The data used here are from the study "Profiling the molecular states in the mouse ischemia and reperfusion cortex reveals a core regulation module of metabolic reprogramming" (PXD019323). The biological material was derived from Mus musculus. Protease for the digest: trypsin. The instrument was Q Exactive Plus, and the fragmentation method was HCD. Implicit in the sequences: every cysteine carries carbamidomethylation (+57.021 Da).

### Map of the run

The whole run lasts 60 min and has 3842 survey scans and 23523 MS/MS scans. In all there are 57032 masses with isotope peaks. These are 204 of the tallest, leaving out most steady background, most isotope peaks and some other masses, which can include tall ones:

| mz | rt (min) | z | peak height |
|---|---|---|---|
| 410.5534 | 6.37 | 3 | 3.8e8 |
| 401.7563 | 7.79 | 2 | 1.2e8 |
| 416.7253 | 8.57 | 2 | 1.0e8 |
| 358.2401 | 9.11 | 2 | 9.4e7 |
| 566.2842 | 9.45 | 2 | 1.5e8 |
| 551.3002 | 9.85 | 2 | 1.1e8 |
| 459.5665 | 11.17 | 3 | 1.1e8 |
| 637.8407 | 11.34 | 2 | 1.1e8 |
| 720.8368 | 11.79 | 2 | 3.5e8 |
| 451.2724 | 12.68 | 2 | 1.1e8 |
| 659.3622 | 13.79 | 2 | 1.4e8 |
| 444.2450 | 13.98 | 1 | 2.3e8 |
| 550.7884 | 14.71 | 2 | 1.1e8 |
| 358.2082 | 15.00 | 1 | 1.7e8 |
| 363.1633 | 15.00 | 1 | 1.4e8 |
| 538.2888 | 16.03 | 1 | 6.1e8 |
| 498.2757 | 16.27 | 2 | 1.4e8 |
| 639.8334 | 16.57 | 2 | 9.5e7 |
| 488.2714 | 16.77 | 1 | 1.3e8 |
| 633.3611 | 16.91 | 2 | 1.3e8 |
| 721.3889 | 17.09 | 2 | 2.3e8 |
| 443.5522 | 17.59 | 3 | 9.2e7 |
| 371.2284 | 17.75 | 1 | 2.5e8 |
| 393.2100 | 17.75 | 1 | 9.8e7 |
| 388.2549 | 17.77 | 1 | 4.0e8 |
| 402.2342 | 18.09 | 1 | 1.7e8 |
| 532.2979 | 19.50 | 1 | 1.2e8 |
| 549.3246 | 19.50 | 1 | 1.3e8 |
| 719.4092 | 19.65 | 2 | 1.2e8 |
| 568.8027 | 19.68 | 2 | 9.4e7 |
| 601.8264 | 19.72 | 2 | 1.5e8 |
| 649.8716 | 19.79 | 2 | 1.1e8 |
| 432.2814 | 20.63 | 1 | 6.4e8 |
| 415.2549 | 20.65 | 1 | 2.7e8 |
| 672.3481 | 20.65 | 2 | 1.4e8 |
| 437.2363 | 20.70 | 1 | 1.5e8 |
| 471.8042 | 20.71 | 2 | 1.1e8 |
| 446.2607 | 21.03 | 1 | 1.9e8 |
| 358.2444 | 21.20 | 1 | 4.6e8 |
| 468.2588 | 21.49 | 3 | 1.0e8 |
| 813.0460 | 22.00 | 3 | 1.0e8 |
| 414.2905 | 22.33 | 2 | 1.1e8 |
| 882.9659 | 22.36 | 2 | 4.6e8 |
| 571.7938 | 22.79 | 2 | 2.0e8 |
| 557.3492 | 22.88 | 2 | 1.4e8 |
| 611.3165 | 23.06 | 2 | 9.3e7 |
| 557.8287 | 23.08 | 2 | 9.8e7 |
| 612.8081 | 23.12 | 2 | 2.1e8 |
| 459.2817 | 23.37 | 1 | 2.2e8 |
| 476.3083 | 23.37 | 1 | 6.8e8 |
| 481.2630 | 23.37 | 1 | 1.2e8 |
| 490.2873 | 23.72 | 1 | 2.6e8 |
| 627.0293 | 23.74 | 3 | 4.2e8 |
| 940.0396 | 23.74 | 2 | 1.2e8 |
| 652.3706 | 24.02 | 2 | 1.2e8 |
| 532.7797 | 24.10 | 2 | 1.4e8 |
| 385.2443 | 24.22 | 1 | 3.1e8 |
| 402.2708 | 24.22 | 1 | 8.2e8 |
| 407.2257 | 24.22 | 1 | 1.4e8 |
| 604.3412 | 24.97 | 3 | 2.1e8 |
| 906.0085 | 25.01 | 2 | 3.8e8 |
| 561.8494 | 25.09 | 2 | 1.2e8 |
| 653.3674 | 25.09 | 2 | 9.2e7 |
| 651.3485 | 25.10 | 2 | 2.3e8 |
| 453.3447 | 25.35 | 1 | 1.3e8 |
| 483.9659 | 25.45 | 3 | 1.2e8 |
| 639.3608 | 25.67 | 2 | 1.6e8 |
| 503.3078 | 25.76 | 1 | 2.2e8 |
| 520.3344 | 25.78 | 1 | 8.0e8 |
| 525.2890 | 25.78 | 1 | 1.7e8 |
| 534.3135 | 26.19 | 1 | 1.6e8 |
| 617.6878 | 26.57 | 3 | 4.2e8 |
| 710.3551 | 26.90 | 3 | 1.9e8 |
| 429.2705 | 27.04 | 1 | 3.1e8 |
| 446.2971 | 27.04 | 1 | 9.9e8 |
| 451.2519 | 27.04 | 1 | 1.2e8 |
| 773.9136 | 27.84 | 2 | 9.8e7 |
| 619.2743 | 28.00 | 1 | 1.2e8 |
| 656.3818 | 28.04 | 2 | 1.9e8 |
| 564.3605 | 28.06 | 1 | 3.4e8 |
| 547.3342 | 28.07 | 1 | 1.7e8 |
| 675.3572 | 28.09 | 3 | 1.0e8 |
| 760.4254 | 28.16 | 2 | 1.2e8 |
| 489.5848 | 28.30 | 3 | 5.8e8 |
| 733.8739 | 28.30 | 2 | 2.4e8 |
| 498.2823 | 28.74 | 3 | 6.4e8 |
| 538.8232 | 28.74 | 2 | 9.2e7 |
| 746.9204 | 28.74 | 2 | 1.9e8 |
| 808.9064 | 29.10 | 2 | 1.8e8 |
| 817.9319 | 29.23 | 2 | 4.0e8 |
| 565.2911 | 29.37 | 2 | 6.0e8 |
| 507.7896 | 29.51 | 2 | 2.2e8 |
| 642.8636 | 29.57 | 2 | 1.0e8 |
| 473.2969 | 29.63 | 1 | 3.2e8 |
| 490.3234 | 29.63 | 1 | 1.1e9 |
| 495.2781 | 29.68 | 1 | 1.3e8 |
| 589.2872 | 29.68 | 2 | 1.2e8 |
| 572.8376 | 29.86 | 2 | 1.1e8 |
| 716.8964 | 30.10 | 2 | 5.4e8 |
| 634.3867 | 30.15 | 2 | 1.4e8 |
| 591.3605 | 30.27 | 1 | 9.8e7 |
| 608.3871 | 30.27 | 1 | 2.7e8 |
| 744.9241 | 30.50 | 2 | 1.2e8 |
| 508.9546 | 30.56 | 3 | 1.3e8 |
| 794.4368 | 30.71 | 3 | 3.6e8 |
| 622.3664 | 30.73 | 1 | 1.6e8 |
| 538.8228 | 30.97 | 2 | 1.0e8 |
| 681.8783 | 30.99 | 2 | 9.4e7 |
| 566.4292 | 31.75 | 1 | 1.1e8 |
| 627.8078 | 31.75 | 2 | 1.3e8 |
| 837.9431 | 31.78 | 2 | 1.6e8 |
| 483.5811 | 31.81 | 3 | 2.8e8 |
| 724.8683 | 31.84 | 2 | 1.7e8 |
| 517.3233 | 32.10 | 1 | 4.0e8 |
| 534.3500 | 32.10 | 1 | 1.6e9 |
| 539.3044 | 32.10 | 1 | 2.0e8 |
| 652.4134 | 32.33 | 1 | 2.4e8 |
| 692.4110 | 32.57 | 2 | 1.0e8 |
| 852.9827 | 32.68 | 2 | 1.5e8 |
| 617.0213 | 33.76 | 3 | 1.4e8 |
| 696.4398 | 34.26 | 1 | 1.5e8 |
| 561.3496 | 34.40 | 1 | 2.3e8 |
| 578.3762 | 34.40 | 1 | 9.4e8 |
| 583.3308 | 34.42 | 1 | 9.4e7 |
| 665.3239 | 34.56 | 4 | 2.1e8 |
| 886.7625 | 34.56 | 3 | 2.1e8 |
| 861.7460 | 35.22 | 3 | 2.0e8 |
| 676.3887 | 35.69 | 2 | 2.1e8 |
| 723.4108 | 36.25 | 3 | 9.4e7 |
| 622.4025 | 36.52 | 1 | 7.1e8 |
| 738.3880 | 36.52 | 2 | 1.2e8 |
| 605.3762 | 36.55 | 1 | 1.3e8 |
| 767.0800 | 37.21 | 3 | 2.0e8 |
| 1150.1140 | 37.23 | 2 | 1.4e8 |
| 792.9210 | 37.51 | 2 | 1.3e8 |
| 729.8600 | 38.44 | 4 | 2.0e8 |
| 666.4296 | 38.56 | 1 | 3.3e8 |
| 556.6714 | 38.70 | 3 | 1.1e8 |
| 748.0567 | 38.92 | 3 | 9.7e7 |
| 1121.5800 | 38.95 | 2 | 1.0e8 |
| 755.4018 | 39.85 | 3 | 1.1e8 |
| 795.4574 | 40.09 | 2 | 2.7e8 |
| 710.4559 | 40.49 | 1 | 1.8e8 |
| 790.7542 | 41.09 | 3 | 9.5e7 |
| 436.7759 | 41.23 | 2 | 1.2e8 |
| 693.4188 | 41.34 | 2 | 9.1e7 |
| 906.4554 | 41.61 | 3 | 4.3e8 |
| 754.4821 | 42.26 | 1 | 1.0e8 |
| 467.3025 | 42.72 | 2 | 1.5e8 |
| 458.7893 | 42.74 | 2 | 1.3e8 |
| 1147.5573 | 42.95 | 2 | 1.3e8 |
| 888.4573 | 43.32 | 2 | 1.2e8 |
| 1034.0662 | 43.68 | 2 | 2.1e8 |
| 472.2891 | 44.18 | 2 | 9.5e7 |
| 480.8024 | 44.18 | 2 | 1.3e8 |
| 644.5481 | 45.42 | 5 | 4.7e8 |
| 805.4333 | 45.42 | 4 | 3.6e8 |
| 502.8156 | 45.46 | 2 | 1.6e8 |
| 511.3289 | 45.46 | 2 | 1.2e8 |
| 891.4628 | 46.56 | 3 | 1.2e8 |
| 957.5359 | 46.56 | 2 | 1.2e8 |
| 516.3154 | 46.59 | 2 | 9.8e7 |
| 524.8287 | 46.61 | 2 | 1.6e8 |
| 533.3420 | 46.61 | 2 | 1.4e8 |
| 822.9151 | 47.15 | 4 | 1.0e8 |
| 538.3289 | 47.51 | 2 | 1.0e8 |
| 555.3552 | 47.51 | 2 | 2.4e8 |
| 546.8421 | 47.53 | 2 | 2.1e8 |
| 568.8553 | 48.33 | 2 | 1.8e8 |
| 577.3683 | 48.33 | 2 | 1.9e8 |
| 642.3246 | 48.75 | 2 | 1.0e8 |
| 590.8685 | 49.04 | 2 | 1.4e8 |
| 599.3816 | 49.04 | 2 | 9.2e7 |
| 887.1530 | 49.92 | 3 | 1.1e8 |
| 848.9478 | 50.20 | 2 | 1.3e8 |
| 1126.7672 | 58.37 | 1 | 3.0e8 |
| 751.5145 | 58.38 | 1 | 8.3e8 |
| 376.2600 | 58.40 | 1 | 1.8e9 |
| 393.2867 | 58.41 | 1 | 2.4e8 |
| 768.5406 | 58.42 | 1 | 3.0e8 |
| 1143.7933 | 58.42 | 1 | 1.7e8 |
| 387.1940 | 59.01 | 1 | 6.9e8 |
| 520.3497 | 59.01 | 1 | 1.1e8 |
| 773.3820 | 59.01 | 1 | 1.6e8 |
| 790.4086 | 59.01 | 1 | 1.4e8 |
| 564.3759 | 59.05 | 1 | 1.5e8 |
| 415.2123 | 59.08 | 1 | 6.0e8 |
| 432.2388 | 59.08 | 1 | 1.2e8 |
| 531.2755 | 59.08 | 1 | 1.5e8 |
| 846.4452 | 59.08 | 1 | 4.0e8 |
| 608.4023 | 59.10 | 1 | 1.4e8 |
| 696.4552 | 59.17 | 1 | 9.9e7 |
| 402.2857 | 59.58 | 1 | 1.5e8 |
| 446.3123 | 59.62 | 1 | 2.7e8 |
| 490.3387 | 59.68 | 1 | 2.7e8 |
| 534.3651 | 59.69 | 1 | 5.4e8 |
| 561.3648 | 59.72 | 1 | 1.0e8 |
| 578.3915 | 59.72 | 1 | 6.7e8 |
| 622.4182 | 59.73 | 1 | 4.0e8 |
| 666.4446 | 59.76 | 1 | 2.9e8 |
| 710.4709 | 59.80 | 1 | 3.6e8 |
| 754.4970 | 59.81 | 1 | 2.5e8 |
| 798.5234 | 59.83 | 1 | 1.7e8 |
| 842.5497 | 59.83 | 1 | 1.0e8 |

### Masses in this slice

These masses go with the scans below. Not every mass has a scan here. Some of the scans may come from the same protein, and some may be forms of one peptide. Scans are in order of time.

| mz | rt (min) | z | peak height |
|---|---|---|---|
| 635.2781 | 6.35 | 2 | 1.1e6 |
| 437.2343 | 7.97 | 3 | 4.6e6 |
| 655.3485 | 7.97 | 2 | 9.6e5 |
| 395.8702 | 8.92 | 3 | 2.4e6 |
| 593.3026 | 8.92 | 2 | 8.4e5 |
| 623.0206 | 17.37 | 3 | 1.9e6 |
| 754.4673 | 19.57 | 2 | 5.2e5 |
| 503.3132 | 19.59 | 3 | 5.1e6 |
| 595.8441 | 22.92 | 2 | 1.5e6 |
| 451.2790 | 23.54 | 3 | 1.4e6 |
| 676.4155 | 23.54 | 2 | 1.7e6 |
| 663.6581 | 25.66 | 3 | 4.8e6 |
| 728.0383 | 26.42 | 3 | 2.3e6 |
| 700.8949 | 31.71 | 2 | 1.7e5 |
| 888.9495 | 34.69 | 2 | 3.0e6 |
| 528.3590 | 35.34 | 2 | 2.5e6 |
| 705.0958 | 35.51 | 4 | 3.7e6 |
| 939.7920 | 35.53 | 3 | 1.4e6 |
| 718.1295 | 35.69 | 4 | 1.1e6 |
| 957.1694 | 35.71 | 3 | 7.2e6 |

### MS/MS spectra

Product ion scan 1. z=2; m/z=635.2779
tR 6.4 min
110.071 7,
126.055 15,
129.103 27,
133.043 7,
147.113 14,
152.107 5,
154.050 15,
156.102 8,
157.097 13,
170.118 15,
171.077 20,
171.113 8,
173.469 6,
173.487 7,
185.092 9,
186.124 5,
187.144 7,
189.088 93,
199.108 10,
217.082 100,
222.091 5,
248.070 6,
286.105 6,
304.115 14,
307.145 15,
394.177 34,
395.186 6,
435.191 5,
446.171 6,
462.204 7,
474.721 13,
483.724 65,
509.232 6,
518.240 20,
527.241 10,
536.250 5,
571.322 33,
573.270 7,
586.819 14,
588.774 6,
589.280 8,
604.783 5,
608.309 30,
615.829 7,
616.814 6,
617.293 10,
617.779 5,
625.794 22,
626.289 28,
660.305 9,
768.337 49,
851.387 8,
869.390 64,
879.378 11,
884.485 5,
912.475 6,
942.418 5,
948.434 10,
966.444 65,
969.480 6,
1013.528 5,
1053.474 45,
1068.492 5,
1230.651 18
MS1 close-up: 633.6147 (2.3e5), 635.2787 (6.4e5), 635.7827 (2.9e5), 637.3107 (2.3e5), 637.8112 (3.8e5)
Candidates:
  SESPTCK[hydroxyisobutyryl]SCK | strong, 90%
Peaks accounted for: 129.103 (y(1)-H2O); 133.043 (imm C(cam)); 147.113 (y(1)); 157.097 (internal SP-CO); 171.113 (internal PT-CO); 185.092 (internal SP); 189.088 (a(2)); 199.108 (internal PT); 217.082 (b(2)); 248.070 (internal SC); 286.105 (b(3)-H2O); 304.115 (b(3)); 307.145 (y(2)); 394.177 (y(3)); 446.171 (internal SPTC); 462.204 (internal CK[hydroxyisobutyryl]S); 474.721 (y(7)-H2O^2+); 483.724 (y(7)^2+); 518.240 (y(8)-H2O^2+); 527.241 (y(8)^2+); 573.270 (internal PTCK[hydroxyisobutyryl]); 608.309 (y(4)); 660.305 (internal PTCK[hydroxyisobutyryl]S); 768.337 (y(5)); 869.390 (y(6)); 948.434 (y(7)-H2O); 966.444 (y(7)); 1053.474 (y(8))

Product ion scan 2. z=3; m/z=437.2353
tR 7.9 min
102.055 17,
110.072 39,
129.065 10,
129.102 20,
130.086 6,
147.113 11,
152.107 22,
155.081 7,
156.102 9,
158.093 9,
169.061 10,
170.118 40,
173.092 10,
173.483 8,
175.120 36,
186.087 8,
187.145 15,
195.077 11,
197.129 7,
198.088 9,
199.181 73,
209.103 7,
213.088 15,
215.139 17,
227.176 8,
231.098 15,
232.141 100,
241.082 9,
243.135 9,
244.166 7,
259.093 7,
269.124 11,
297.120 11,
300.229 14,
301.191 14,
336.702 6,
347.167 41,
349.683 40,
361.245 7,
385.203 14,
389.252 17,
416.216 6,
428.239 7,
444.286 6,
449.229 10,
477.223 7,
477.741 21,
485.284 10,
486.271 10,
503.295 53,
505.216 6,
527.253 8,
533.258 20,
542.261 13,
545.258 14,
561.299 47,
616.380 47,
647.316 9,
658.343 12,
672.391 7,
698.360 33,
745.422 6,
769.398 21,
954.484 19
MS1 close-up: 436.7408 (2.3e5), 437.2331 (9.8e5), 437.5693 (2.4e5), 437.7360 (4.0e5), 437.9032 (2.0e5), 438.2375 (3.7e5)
Candidates:
  IIEGGAAHK[hydroxyisobutyryl]DGR | strong, 90%
Peaks accounted for: 102.055 (imm E); 110.072 (imm H); 129.065 (internal GA); 158.093 (y(1)-NH3); 175.120 (y(1)); 186.087 (internal GGA); 199.181 (a(2)); 209.103 (internal AH); 215.139 (internal IE-CO); 227.176 (b(2)); 232.141 (y(2)); 243.135 (internal IE); 347.167 (y(3)); 349.683 (y(5)^2+); 385.203 (y(6)^2+); 449.229 (y(8)^2+); 477.741 (y(9)^2+); 533.258 (y(10)-H2O^2+); 542.261 (y(10)^2+); 561.299 (y(4)); 698.360 (y(5)); 769.398 (y(6)); 954.484 (y(9))

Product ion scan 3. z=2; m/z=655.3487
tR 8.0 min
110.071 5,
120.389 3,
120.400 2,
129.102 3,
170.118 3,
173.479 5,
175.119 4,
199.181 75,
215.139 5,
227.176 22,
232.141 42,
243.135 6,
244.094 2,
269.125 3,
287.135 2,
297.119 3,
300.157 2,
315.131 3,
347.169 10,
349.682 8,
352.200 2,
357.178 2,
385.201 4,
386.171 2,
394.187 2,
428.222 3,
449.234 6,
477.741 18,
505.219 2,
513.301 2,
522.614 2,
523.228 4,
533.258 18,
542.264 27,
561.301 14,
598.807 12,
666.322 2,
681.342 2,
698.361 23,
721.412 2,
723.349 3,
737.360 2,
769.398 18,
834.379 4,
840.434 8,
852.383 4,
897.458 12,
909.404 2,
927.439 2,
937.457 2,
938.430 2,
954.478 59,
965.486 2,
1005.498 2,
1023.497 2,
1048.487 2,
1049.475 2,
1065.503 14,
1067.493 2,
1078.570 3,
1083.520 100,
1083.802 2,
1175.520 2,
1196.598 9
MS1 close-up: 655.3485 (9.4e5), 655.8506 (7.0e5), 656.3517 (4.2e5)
The same neutral mass as scan 2, in a different charge state and at about the same time. Shared peaks include scan 2's y(4), y(5), y(6), y(6)^2+, y(8)^2+, y(9), y(9)^2+ and y(10)^2+.
Candidates:
  IIEGGAAHK[hydroxyisobutyryl]DGR | strong, 90%
Peaks accounted for: 110.071 (imm H); 175.119 (y(1)); 199.181 (a(2)); 215.139 (internal IE-CO); 227.176 (b(2)); 232.141 (y(2)); 243.135 (internal IE); 244.094 (internal EGG); 300.157 (internal IEG); 315.131 (internal EGGA); 347.169 (y(3)); 352.200 (internal HK[hydroxyisobutyryl]); 357.178 (internal IEGG); 385.201 (y(6)^2+); 449.234 (y(8)^2+); 477.741 (y(9)^2+); 533.258 (y(10)-H2O^2+); 542.264 (y(10)^2+); 561.301 (y(4)); 598.807 (y(11)^2+); 698.361 (y(5)); 769.398 (y(6)); 840.434 (y(7)); 897.458 (y(8)); 937.457 (y(9)-NH3); 954.478 (y(9)); 1065.503 (y(10)-H2O); 1083.520 (y(10)); 1196.598 (y(11))

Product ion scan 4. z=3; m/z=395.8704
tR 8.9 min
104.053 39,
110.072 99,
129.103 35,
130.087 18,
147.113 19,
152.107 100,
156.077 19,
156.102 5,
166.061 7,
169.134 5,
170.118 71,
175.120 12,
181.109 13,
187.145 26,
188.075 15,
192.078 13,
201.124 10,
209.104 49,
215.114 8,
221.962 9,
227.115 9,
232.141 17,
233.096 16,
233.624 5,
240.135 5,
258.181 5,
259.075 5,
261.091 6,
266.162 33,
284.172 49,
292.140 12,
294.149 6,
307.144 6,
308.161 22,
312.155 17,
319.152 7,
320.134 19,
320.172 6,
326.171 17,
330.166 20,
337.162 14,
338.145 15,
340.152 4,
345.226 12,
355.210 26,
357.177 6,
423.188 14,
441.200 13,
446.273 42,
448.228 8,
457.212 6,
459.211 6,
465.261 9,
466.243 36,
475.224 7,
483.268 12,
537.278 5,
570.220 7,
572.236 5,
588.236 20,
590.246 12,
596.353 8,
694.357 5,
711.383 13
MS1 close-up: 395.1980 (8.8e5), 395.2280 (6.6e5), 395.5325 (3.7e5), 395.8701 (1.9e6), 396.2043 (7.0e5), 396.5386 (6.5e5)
Candidates:
  MEK[hydroxyisobutyryl]DIQAHK | strong, 90%
Peaks accounted for: 104.053 (imm M); 110.072 (imm H); 129.103 (y(1)-H2O); 130.087 (y(1)-NH3); 147.113 (y(1)); 233.096 (a(2)); 233.624 (y(4)-NH3^2+); 261.091 (b(2)); 266.162 (y(2)-H2O); 284.172 (y(2)); 337.162 (internal QAH); 355.210 (y(3)); 357.177 (internal DIQ); 441.200 (internal EK[hydroxyisobutyryl]D-H2O); 457.212 (b(3)-H2O); 459.211 (internal EK[hydroxyisobutyryl]D); 465.261 (y(4)-H2O); 466.243 (y(4)-NH3); 475.224 (b(3)); 483.268 (y(4)); 572.236 (b(4)-H2O); 590.246 (b(4)); 596.353 (y(5)); 694.357 (y(6)-NH3); 711.383 (y(6))

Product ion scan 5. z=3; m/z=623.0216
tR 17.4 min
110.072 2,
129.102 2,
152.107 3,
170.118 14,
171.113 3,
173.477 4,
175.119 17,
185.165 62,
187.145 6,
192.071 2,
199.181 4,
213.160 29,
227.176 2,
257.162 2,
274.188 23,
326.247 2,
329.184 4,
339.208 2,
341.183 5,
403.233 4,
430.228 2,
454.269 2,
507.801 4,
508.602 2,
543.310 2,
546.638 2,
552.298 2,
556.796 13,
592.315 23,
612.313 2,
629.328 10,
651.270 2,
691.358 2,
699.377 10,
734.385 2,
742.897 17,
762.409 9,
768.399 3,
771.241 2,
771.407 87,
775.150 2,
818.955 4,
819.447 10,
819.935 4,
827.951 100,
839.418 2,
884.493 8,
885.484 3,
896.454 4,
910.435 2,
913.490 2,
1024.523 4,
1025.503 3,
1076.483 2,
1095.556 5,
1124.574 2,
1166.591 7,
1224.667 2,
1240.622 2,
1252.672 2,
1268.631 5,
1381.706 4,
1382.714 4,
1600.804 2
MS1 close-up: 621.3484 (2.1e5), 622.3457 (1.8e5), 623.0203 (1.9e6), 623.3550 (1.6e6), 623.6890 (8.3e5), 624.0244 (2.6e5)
Candidates:
  VILGSK[hydroxyisobutyryl]AAQQRPEEVR | strong, 90%
Peaks accounted for: 171.113 (internal LG); 175.119 (y(1)); 185.165 (a(2)); 199.181 (internal IL-CO); 213.160 (b(2)); 227.176 (internal IL); 257.162 (y(2)-NH3); 274.188 (y(2)); 326.247 (b(3)); 403.233 (y(3)); 430.228 (internal GSK[hydroxyisobutyryl]A); 556.796 (y(9)^2+); 592.315 (y(10)^2+); 629.328 (y(5)); 699.377 (y(11)^2+); 734.385 (y(12)-NH3^2+); 742.897 (y(12)^2+); 762.409 (y(13)-H2O^2+); 768.399 (y(6)-NH3); 771.407 (y(13)^2+); 827.951 (y(14)^2+); 884.493 (y(15)^2+); 896.454 (y(7)-NH3); 913.490 (y(7)); 1024.523 (y(8)-NH3); 1095.556 (y(9)-NH3); 1166.591 (y(10)-NH3)

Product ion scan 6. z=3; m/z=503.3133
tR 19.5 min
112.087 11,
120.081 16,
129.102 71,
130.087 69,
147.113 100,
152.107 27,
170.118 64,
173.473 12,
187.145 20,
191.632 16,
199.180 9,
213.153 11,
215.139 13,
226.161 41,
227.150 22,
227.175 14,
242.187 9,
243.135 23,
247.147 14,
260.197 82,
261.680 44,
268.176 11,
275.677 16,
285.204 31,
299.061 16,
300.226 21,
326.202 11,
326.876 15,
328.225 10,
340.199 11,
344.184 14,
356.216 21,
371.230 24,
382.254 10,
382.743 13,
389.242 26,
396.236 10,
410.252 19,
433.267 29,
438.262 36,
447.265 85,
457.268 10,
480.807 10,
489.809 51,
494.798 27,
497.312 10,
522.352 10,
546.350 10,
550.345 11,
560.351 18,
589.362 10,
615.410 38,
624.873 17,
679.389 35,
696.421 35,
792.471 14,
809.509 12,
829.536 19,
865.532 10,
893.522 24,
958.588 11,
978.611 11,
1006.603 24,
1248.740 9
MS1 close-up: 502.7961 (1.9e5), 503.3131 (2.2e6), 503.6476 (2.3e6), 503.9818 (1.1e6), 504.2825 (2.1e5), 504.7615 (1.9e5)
Candidates:
  RKPPAEK[hydroxyisobutyryl]IIEIK | strong, 90%
Peaks accounted for: 112.087 (imm R-NH3); 129.102 (y(1)-H2O); 130.087 (y(1)-NH3); 147.113 (y(1)); 191.632 (b(3)^2+); 199.180 (internal II-CO); 215.139 (internal IE-CO); 227.175 (internal II); 242.187 (y(2)-H2O); 243.135 (internal IE); 260.197 (y(2)); 268.176 (b(2)-NH3); 275.677 (b(5)^2+); 285.204 (b(2)); 328.225 (internal K[hydroxyisobutyryl]I); 340.199 (b(6)^2+); 344.184 (internal EK[hydroxyisobutyryl]); 356.216 (internal IIE); 371.230 (y(3)-H2O); 382.254 (b(3)); 389.242 (y(3)); 438.262 (b(7)-H2O^2+); 447.265 (b(7)^2+); 457.268 (internal EK[hydroxyisobutyryl]I); 494.798 (b(8)-H2O^2+); 497.312 (parent-H2O^3+); 522.352 (a(5)); 550.345 (b(5)); 560.351 (b(9)^2+); 615.410 (y(5)); 624.873 (b(10)^2+); 679.389 (b(6)); 829.536 (y(6)); 865.532 (a(7)); 893.522 (b(7)); 958.588 (y(7)); 978.611 (a(8)); 1006.603 (b(8)); 1248.740 (b(10))

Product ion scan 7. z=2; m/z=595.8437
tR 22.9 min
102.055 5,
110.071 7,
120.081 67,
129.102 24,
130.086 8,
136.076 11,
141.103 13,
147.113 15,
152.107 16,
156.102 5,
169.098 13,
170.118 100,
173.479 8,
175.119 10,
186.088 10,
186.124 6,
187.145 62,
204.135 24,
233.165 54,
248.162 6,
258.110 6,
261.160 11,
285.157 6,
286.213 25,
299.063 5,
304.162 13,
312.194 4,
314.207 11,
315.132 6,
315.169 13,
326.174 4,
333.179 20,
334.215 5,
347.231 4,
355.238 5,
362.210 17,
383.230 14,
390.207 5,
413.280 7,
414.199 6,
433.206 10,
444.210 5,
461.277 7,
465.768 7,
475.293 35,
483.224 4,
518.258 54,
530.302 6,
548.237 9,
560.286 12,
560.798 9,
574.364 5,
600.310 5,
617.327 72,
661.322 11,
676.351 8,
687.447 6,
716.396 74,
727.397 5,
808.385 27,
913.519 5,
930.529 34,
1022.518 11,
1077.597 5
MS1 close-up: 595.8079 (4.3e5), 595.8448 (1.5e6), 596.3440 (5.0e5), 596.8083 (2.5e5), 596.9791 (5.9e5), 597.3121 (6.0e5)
Candidates:
  LFK[hydroxyisobutyryl]VVGQEGK | strong, 90%
Peaks accounted for: 102.055 (imm E); 120.081 (imm F); 129.102 (y(1)-H2O); 130.086 (y(1)-NH3); 147.113 (y(1)); 186.088 (internal GQ); 186.124 (y(2)-H2O); 204.135 (y(2)); 233.165 (a(2)); 258.110 (internal QE); 261.160 (b(2)); 285.157 (internal VGQ); 286.213 (internal K[hydroxyisobutyryl]V-CO); 314.207 (internal K[hydroxyisobutyryl]V); 315.132 (internal GQE); 315.169 (y(3)-H2O); 333.179 (y(3)); 334.215 (internal FK[hydroxyisobutyryl]-CO); 362.210 (internal FK[hydroxyisobutyryl]); 413.280 (internal K[hydroxyisobutyryl]VV); 414.199 (internal VGQE); 444.210 (y(4)-NH3); 461.277 (internal FK[hydroxyisobutyryl]V); 465.768 (y(8)^2+); 475.293 (b(3)); 518.258 (y(5)); 530.302 (y(9)-H2O^2+); 574.364 (b(4)); 617.327 (y(6)); 716.396 (y(7)); 930.529 (y(8)); 1077.597 (y(9))

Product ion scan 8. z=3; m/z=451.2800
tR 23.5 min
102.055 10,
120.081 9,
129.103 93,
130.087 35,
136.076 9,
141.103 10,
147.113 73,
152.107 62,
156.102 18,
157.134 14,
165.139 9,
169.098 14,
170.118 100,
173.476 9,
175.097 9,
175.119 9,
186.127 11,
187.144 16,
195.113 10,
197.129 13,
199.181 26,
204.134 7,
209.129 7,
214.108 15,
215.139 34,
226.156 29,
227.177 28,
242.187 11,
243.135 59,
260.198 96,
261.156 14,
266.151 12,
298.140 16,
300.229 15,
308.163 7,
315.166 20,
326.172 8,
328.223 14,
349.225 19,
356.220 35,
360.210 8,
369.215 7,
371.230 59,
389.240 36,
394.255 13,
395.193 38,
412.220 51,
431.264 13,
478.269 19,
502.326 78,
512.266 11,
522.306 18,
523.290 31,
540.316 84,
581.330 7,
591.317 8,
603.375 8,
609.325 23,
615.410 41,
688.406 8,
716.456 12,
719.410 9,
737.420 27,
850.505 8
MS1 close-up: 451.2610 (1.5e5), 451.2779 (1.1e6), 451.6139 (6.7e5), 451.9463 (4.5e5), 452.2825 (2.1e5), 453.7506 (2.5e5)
Compared with scan 6, this peptide measures about 156.10 Da lighter. Shared peaks include that scan's y(1), y(2), y(3) and y(5). Shifted by that mass, divided by the ion's charge: scan 6's b(3) to 226.156 (b(2) here), b(6) to 523.290 (b(5) here), b(7) to 737.420 (b(6) here), b(7)^2+ to 369.215 (b(6)^2+ here), b(8) to 850.505 (b(7) here).
Candidates:
  KPPAEK[hydroxyisobutyryl]IIEIK | strong, 90%
Peaks accounted for: 102.055 (imm E); 129.103 (y(1)-H2O); 130.087 (y(1)-NH3); 147.113 (y(1)); 209.129 (b(2)-NH3); 226.156 (b(2)); 242.187 (y(2)-H2O); 260.198 (y(2)); 266.151 (internal PPA); 298.140 (internal PAE); 356.220 (internal IIE); 360.210 (b(6)-H2O^2+); 369.215 (b(6)^2+); 371.230 (y(3)-H2O); 389.240 (y(3)); 395.193 (internal PPAE); 502.326 (y(4)); 523.290 (b(5)); 609.325 (internal PPAEK[hydroxyisobutyryl]); 615.410 (y(5)); 719.410 (b(6)-H2O); 737.420 (b(6)); 850.505 (b(7))

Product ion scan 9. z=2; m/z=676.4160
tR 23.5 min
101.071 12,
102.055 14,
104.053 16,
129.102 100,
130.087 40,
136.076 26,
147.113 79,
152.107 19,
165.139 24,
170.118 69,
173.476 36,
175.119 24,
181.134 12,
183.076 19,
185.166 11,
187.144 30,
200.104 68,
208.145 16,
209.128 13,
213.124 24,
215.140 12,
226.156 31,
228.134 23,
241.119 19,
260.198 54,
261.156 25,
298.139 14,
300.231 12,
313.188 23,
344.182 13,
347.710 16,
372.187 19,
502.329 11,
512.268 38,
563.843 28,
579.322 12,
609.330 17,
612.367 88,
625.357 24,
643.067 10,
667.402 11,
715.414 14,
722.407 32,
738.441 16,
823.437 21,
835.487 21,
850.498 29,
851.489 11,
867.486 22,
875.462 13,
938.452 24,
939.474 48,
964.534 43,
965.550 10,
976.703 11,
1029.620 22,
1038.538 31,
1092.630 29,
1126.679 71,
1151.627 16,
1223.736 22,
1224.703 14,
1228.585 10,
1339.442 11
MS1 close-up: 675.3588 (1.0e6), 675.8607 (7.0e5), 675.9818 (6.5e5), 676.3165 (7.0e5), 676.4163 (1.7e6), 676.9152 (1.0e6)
The same neutral mass as scan 8, at another charge and at about the same time. The peaks in common include scan 8's b(2), b(7), y(1), y(2) and y(4).
Candidates:
  KPPAEK[hydroxyisobutyryl]IIEIK | weak, 60%
Peaks accounted for: 102.055 (imm E); 129.102 (y(1)-H2O); 130.087 (y(1)-NH3); 147.113 (y(1)); 208.145 (b(2)-H2O); 209.128 (b(2)-NH3); 226.156 (b(2)); 260.198 (y(2)); 298.139 (internal PAE); 502.329 (y(4)); 563.843 (y(9)^2+); 609.330 (internal PPAEK[hydroxyisobutyryl]); 612.367 (y(10)^2+); 625.357 (internal PAEK[hydroxyisobutyryl]I); 667.402 (parent-H2O^2+); 722.407 (internal PPAEK[hydroxyisobutyryl]I); 738.441 (internal PAEK[hydroxyisobutyryl]II); 850.498 (b(7)); 1029.620 (y(8)); 1092.630 (b(9)); 1126.679 (y(9)); 1223.736 (y(10))

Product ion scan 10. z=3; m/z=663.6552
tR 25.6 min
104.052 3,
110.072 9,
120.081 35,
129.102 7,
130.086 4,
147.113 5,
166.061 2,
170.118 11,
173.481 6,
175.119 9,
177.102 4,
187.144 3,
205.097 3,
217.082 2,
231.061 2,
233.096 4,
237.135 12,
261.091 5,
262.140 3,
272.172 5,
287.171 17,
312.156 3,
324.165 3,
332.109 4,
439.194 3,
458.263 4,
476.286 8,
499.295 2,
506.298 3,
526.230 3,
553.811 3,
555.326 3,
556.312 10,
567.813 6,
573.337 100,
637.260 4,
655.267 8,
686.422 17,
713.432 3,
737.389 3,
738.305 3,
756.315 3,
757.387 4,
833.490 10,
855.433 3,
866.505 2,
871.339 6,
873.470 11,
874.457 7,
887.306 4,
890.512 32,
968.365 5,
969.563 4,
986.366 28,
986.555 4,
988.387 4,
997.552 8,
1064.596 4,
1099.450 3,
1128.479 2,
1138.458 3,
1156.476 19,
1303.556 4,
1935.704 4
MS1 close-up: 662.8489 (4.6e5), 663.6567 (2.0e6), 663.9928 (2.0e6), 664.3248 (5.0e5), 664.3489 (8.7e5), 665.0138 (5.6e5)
Candidates:
  VHSDSETDDIGFIPSK[hydroxyisobutyryl]R | strong, 90%
Peaks accounted for: 110.072 (imm H); 120.081 (imm F); 175.119 (y(1)); 177.102 (internal GF-CO); 205.097 (internal GF); 217.082 (internal SE); 231.061 (internal DD); 237.135 (b(2)); 287.171 (y(4)^2+); 324.165 (b(3)); 332.109 (internal DSE); 439.194 (b(4)); 476.286 (y(3)); 526.230 (b(5)); 555.326 (y(4)-H2O); 556.312 (y(4)-NH3); 573.337 (y(4)); 637.260 (b(6)-H2O); 655.267 (b(6)); 686.422 (y(5)); 738.305 (b(7)-H2O); 756.315 (b(7)); 833.490 (y(6)); 871.339 (b(8)); 890.512 (y(7)); 968.365 (b(9)-H2O); 986.366 (b(9)); 1099.450 (b(10)); 1128.479 (a(11)); 1138.458 (b(11)-H2O); 1156.476 (b(11)); 1303.556 (b(12))

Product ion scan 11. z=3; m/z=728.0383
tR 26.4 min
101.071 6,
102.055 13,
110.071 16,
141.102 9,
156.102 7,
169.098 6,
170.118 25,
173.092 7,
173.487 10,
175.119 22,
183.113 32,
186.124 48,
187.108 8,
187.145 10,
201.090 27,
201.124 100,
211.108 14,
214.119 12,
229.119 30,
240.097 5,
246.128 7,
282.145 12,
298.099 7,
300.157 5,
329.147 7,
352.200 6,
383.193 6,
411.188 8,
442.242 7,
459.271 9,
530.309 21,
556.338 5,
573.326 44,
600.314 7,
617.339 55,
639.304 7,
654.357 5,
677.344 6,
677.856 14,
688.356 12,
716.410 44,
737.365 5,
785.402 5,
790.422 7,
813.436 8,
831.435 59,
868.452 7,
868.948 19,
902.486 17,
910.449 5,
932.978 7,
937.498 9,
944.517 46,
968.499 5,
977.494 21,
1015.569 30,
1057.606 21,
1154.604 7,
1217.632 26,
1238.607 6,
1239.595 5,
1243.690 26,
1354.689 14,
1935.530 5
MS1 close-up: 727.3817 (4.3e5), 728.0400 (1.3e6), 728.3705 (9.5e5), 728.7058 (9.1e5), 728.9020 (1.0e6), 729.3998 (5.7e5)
Candidates:
  EVAEQGK[hydroxyisobutyryl]HCILDVSANAVR | strong, 90%
Peaks accounted for: 101.071 (imm Q); 102.055 (a(1)); 110.071 (imm H); 169.098 (internal VS-H2O); 173.092 (internal AE-CO); 175.119 (y(1)); 187.108 (internal VS); 201.090 (internal AE); 201.124 (a(2)); 211.108 (b(2)-H2O); 229.119 (b(2)); 282.145 (b(3)-H2O); 298.099 (internal HC); 300.157 (b(3)); 329.147 (internal AEQ); 352.200 (internal K[hydroxyisobutyryl]H); 411.188 (b(4)-H2O); 442.242 (y(4)-NH3); 459.271 (y(4)); 530.309 (y(5)); 600.314 (y(6)-NH3); 617.339 (y(6)); 677.856 (y(12)^2+); 716.410 (y(7)); 813.436 (y(14)^2+); 831.435 (y(8)); 868.452 (y(15)-H2O^2+); 868.948 (y(15)-NH3^2+); 910.449 (b(16)-H2O^2+); 932.978 (y(16)-H2O^2+); 944.517 (y(9)); 968.499 (y(17)-H2O^2+); 977.494 (y(17)^2+); 1057.606 (y(10)); 1217.632 (y(11)); 1238.607 (b(10)); 1354.689 (y(12))

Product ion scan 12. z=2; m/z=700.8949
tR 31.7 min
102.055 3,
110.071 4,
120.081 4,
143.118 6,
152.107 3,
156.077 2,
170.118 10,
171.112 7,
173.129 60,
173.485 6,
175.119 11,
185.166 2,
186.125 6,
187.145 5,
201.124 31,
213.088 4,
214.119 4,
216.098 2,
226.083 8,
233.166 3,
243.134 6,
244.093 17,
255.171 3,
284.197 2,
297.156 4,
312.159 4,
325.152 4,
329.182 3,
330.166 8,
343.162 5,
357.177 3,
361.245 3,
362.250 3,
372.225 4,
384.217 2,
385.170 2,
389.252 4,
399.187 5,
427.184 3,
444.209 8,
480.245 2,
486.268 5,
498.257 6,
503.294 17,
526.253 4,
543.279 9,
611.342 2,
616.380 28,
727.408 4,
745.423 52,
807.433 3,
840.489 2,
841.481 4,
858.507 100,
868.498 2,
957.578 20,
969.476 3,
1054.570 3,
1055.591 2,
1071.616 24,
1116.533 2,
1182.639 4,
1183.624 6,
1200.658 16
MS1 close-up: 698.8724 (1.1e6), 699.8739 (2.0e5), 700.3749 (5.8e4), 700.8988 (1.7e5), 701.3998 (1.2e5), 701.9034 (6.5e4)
Candidates:
  SLENVLEINK[hydroxyisobutyryl]R | strong, 90%
Peaks accounted for: 102.055 (imm E); 173.129 (a(2)); 175.119 (y(1)); 186.125 (internal NV-CO); 201.124 (b(2)); 214.119 (internal NV); 216.098 (internal EN-CO); 226.083 (internal EN-H2O); 243.134 (internal LE); 244.093 (internal EN); 312.159 (b(3)-H2O); 325.152 (internal ENV-H2O); 329.182 (internal NK[hydroxyisobutyryl]); 330.166 (b(3)); 343.162 (internal ENV); 357.177 (internal LEN); 372.225 (y(2)-NH3); 389.252 (y(2)); 427.184 (b(4)-NH3); 444.209 (b(4)); 486.268 (y(3)-NH3); 503.294 (y(3)); 526.253 (b(5)-NH3); 543.279 (b(5)); 616.380 (y(4)); 727.408 (y(5)-H2O); 745.423 (y(5)); 840.489 (y(6)-H2O); 841.481 (y(6)-NH3); 858.507 (y(6)); 957.578 (y(7)); 1071.616 (y(8)); 1182.639 (y(9)-H2O); 1183.624 (y(9)-NH3); 1200.658 (y(9))

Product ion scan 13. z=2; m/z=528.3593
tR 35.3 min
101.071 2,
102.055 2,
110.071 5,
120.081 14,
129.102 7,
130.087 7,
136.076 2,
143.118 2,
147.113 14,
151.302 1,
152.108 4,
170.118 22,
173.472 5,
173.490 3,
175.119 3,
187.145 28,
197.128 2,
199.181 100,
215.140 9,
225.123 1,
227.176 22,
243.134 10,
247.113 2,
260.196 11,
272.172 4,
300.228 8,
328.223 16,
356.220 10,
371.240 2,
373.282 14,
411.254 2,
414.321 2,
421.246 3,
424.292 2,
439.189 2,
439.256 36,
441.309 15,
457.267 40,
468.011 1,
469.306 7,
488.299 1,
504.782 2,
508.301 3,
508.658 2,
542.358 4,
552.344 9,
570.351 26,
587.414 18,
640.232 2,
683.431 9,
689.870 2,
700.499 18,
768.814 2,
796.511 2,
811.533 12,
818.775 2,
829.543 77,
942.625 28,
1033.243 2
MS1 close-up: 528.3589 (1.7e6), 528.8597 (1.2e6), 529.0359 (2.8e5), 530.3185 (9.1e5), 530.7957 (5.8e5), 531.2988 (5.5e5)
Candidates:
  IIEIK[hydroxyisobutyryl]LIK | strong, 90%
Peaks accounted for: 102.055 (imm E); 129.102 (y(1)-H2O); 130.087 (y(1)-NH3); 147.113 (y(1)); 199.181 (a(2)); 215.140 (internal IE-CO); 225.123 (internal IE-H2O); 227.176 (b(2)); 243.134 (internal IE); 260.196 (y(2)); 328.223 (a(3)); 356.220 (b(3)); 373.282 (y(3)); 439.256 (internal EIK[hydroxyisobutyryl]-H2O); 441.309 (a(4)); 457.267 (internal EIK[hydroxyisobutyryl]); 469.306 (b(4)); 570.351 (internal IEIK[hydroxyisobutyryl]); 587.414 (y(4)); 683.431 (b(5)); 700.499 (y(5)); 811.533 (y(6)-H2O); 829.543 (y(6)); 942.625 (y(7))

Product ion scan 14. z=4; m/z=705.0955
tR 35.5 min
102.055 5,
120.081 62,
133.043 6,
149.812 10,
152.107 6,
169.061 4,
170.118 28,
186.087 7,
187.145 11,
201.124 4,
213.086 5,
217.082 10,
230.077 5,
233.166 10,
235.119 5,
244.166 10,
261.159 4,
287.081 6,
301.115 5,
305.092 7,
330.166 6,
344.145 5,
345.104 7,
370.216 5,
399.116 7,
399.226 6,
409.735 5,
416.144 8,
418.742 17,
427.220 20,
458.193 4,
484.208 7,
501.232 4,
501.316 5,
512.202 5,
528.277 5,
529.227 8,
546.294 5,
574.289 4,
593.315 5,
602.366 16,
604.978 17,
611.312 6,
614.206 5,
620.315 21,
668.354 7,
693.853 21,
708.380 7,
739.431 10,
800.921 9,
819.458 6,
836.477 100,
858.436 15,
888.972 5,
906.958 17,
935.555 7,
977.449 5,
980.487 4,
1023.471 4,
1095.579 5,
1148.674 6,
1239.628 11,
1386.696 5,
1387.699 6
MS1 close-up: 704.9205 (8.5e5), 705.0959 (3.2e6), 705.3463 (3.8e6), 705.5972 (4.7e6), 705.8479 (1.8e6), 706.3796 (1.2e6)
Candidates:
  ANDDLLSEFPDK[hydroxyisobutyryl]FGSCVPHTTRPK | strong, 90%
Peaks accounted for: 102.055 (imm E); 120.081 (imm F); 133.043 (imm C(cam)); 169.061 (b(2)-NH3); 186.087 (b(2)); 201.124 (internal LS); 213.086 (internal PD); 217.082 (internal SE); 230.077 (internal ND); 235.119 (internal PH); 244.166 (y(2)); 287.081 (internal GSC-H2O); 301.115 (b(3)); 305.092 (internal GSC); 330.166 (internal DK[hydroxyisobutyryl]); 344.145 (internal DDL); 345.104 (internal NDD); 370.216 (y(6)^2+); 399.116 (b(4)-NH3); 409.735 (y(7)-H2O^2+); 416.144 (b(4)); 418.742 (y(7)^2+); 427.220 (internal PDK[hydroxyisobutyryl]); 458.193 (internal NDDL); 501.232 (a(5)); 501.316 (y(4)); 512.202 (b(5)-NH3); 529.227 (b(5)); 574.289 (internal FPDK[hydroxyisobutyryl]); 593.315 (internal PHTTR); 602.366 (y(5)); 604.978 (y(15)^3+); 611.312 (y(11)-H2O^2+); 620.315 (y(11)^2+); 693.853 (y(12)^2+); 739.431 (y(6)); 800.921 (y(13)^2+); 819.458 (y(7)-NH3); 836.477 (y(7)); 858.436 (y(14)^2+); 906.958 (y(15)^2+); 935.555 (y(8)); 980.487 (y(16)^2+); 1095.579 (y(9)); 1239.628 (y(11)); 1386.696 (y(12)); 1387.699 (y(12) iso1)

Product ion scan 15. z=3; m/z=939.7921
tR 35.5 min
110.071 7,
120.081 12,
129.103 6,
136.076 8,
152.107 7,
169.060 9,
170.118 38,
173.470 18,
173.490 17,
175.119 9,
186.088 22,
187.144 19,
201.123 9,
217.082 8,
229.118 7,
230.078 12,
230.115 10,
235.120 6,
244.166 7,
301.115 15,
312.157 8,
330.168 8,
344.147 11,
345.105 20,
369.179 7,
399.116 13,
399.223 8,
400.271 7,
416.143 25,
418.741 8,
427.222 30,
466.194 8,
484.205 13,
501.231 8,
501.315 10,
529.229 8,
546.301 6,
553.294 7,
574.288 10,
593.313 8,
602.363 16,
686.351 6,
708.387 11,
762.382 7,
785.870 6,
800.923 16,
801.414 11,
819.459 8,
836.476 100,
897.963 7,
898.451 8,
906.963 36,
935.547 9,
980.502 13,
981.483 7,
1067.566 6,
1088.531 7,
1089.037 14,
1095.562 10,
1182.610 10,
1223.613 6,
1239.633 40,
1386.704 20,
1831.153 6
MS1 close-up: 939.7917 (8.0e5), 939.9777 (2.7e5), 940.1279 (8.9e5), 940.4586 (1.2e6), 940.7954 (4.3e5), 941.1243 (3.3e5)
The same neutral mass as scan 14, at another charge and at about the same time. The peaks in common include that scan's y(7), y(7)^2+, y(8), y(11), y(12), y(13)^2+, y(15)^2+ and y(16)^2+.
Candidates:
  ANDDLLSEFPDK[hydroxyisobutyryl]FGSCVPHTTRPK | strong, 90%
Peaks accounted for: 110.071 (imm H); 120.081 (imm F); 129.103 (y(1)-H2O); 169.060 (b(2)-NH3); 186.088 (b(2)); 201.123 (internal LS); 217.082 (internal SE); 229.118 (internal DL); 230.078 (internal ND); 235.120 (internal PH); 244.166 (y(2)); 301.115 (b(3)); 330.168 (internal DK[hydroxyisobutyryl]); 344.147 (internal DDL); 345.105 (internal NDD); 399.116 (b(4)-NH3); 400.271 (y(3)); 416.143 (b(4)); 418.741 (y(7)^2+); 427.222 (internal PDK[hydroxyisobutyryl]); 501.231 (a(5)); 501.315 (y(4)); 529.229 (b(5)); 574.288 (internal FPDK[hydroxyisobutyryl]); 593.313 (internal PHTTR); 602.363 (y(5)); 800.923 (y(13)^2+); 819.459 (y(7)-NH3); 836.476 (y(7)); 897.963 (y(15)-H2O^2+); 898.451 (y(15)-NH3^2+); 906.963 (y(15)^2+); 935.547 (y(8)); 980.502 (y(16)^2+); 1088.531 (y(18)^2+); 1089.037 (y(18)^2+ iso1); 1182.610 (y(10)); 1239.633 (y(11)); 1386.704 (y(12))

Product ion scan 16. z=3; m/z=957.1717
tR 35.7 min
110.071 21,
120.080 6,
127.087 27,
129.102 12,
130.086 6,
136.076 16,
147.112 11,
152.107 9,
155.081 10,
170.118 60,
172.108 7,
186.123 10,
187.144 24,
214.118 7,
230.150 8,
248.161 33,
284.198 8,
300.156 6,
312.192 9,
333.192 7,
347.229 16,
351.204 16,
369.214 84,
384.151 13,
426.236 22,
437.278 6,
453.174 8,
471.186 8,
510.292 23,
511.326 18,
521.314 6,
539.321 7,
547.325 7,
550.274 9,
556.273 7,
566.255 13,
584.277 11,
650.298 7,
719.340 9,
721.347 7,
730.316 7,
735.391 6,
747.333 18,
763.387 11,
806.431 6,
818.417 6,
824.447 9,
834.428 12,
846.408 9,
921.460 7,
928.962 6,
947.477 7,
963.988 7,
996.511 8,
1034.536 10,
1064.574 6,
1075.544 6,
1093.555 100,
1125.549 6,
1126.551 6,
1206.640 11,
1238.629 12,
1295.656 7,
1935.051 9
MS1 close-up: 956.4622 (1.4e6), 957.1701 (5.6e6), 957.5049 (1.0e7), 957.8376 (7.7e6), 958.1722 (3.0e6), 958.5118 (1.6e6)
Candidates:
  GPK[hydroxyisobutyryl]GLGFSIAGGVGNQHIPGDNSIYVTK | strong, 90%
Peaks accounted for: 110.071 (imm H); 120.080 (imm F); 127.087 (a(2)); 129.102 (y(1)-H2O); 130.086 (y(1)-NH3); 136.076 (imm Y); 147.112 (y(1)); 155.081 (b(2)); 214.118 (internal GGV); 230.150 (y(2)-H2O); 248.161 (y(2)); 312.192 (y(5)^2+); 347.229 (y(3)); 351.204 (b(3)-H2O); 369.214 (b(3)); 384.151 (internal PGDN); 426.236 (b(4)); 471.186 (internal PGDNS); 510.292 (y(4)); 511.326 (a(5)); 521.314 (b(5)-H2O); 539.321 (b(5)); 824.447 (y(7)); 834.428 (y(25)^3+); 921.460 (y(8)-H2O); 963.988 (y(19)^2+); 996.511 (y(9)); 1075.544 (y(10)-H2O); 1093.555 (y(10)); 1206.640 (y(11))

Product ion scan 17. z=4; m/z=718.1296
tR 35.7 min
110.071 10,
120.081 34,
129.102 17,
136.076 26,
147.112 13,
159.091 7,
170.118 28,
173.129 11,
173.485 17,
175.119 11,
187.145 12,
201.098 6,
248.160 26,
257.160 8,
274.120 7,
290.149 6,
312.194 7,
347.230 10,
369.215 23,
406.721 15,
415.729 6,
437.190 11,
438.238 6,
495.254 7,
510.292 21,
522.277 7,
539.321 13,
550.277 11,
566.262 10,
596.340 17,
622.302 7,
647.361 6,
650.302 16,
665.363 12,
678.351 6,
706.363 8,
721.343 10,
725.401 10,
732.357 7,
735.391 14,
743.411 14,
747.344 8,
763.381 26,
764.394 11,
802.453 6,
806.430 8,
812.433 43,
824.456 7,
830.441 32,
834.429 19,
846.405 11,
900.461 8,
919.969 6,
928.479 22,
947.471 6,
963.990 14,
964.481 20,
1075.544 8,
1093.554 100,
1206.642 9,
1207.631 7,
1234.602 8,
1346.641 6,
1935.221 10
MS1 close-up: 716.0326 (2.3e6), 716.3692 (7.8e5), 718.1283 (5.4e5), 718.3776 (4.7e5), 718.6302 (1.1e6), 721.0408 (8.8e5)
The same neutral mass as scan 16, at another charge and at about the same time. Shared peaks include scan 16's y(3), y(4), y(5)^2+, y(7), y(10), y(11), y(19)^2+ and y(25)^3+.
Candidates:
  GPK[hydroxyisobutyryl]GLGFSIAGGVGNQHIPGDNSIYVTK | weak, 50%
Peaks accounted for: 110.071 (imm H); 120.081 (imm F); 129.102 (y(1)-H2O); 136.076 (imm Y); 147.112 (y(1)); 248.160 (y(2)); 312.194 (y(5)^2+); 347.230 (y(3)); 369.215 (b(3)); 406.721 (b(8)-H2O^2+); 415.729 (b(8)^2+); 437.190 (internal GNQH); 510.292 (y(4)); 539.321 (b(5)); 596.340 (b(6)); 725.401 (b(7)-H2O); 743.411 (b(7)); 802.453 (a(8)); 806.430 (y(7)-H2O); 812.433 (b(8)-H2O); 824.456 (y(7)); 830.441 (b(8)); 834.429 (y(25)^3+); 919.969 (y(18)-NH3^2+); 928.479 (y(18)^2+); 963.990 (y(19)^2+); 1075.544 (y(10)-H2O); 1093.554 (y(10)); 1206.642 (y(11))

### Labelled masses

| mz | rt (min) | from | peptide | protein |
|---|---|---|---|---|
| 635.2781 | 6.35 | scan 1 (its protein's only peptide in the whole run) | SESPTCK[hydroxyisobutyryl]SCK | Fxyd7 (rests on one peptide) |
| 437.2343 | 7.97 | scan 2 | IIEGGAAHK[hydroxyisobutyryl]DGR | Dlg4 |
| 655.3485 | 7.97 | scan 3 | IIEGGAAHK[hydroxyisobutyryl]DGR | Dlg4 |
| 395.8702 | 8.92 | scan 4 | MEK[hydroxyisobutyryl]DIQAHK | Dlg4 |
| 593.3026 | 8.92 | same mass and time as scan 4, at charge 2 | MEK[hydroxyisobutyryl]DIQAHK | Dlg4 |
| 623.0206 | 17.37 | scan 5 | VILGSK[hydroxyisobutyryl]AAQQRPEEVR | Dpp3 |
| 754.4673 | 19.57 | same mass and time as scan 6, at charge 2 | RKPPAEK[hydroxyisobutyryl]IIEIK | Dlg4 |
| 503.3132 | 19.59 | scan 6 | RKPPAEK[hydroxyisobutyryl]IIEIK | Dlg4 |
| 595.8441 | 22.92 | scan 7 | LFK[hydroxyisobutyryl]VVGQEGK | Dpp3 |
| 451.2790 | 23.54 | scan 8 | KPPAEK[hydroxyisobutyryl]IIEIK | Dlg4 |
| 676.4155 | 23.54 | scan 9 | KPPAEK[hydroxyisobutyryl]IIEIK (uncertain) | Dlg4, if the peptide is right |
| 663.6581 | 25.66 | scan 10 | VHSDSETDDIGFIPSK[hydroxyisobutyryl]R | Dlg4 |
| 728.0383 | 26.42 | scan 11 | EVAEQGK[hydroxyisobutyryl]HCILDVSANAVR | Dlg4 |
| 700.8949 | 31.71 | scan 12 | SLENVLEINK[hydroxyisobutyryl]R | Dlg4 |
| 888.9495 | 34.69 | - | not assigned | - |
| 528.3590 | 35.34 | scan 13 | IIEIK[hydroxyisobutyryl]LIK | Dlg4 |
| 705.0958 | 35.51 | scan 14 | ANDDLLSEFPDK[hydroxyisobutyryl]FGSCVPHTTRPK | Dlg4 |
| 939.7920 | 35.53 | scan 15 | ANDDLLSEFPDK[hydroxyisobutyryl]FGSCVPHTTRPK | Dlg4 |
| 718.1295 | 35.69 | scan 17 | GPK[hydroxyisobutyryl]GLGFSIAGGVGNQHIPGDNSIYVTK (uncertain) | Dlg4 (or a close relative), if the peptide is right |
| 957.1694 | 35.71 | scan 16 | GPK[hydroxyisobutyryl]GLGFSIAGGVGNQHIPGDNSIYVTK | Dlg4 (or a close relative) |

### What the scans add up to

- Scans 2, 3, 4, 6, 8, 10, 11, 12, 13, 14, 15 and 16: 10 peptides of Disks large homolog 4 (Dlg4, Q62108). These scans cover residues 151-205, 476-492, 547-570, 589-597, 618-636 and 654-664 of its 724 residues. 1 of the peptides could also come from a close relative. Scans 9 and 17 may belong here too.
- Scans 5 and 7: 2 peptides of Dipeptidyl peptidase 3 (Dpp3, Q99KK7). These scans cover residues 126-141 and 200-209 of its 738 residues.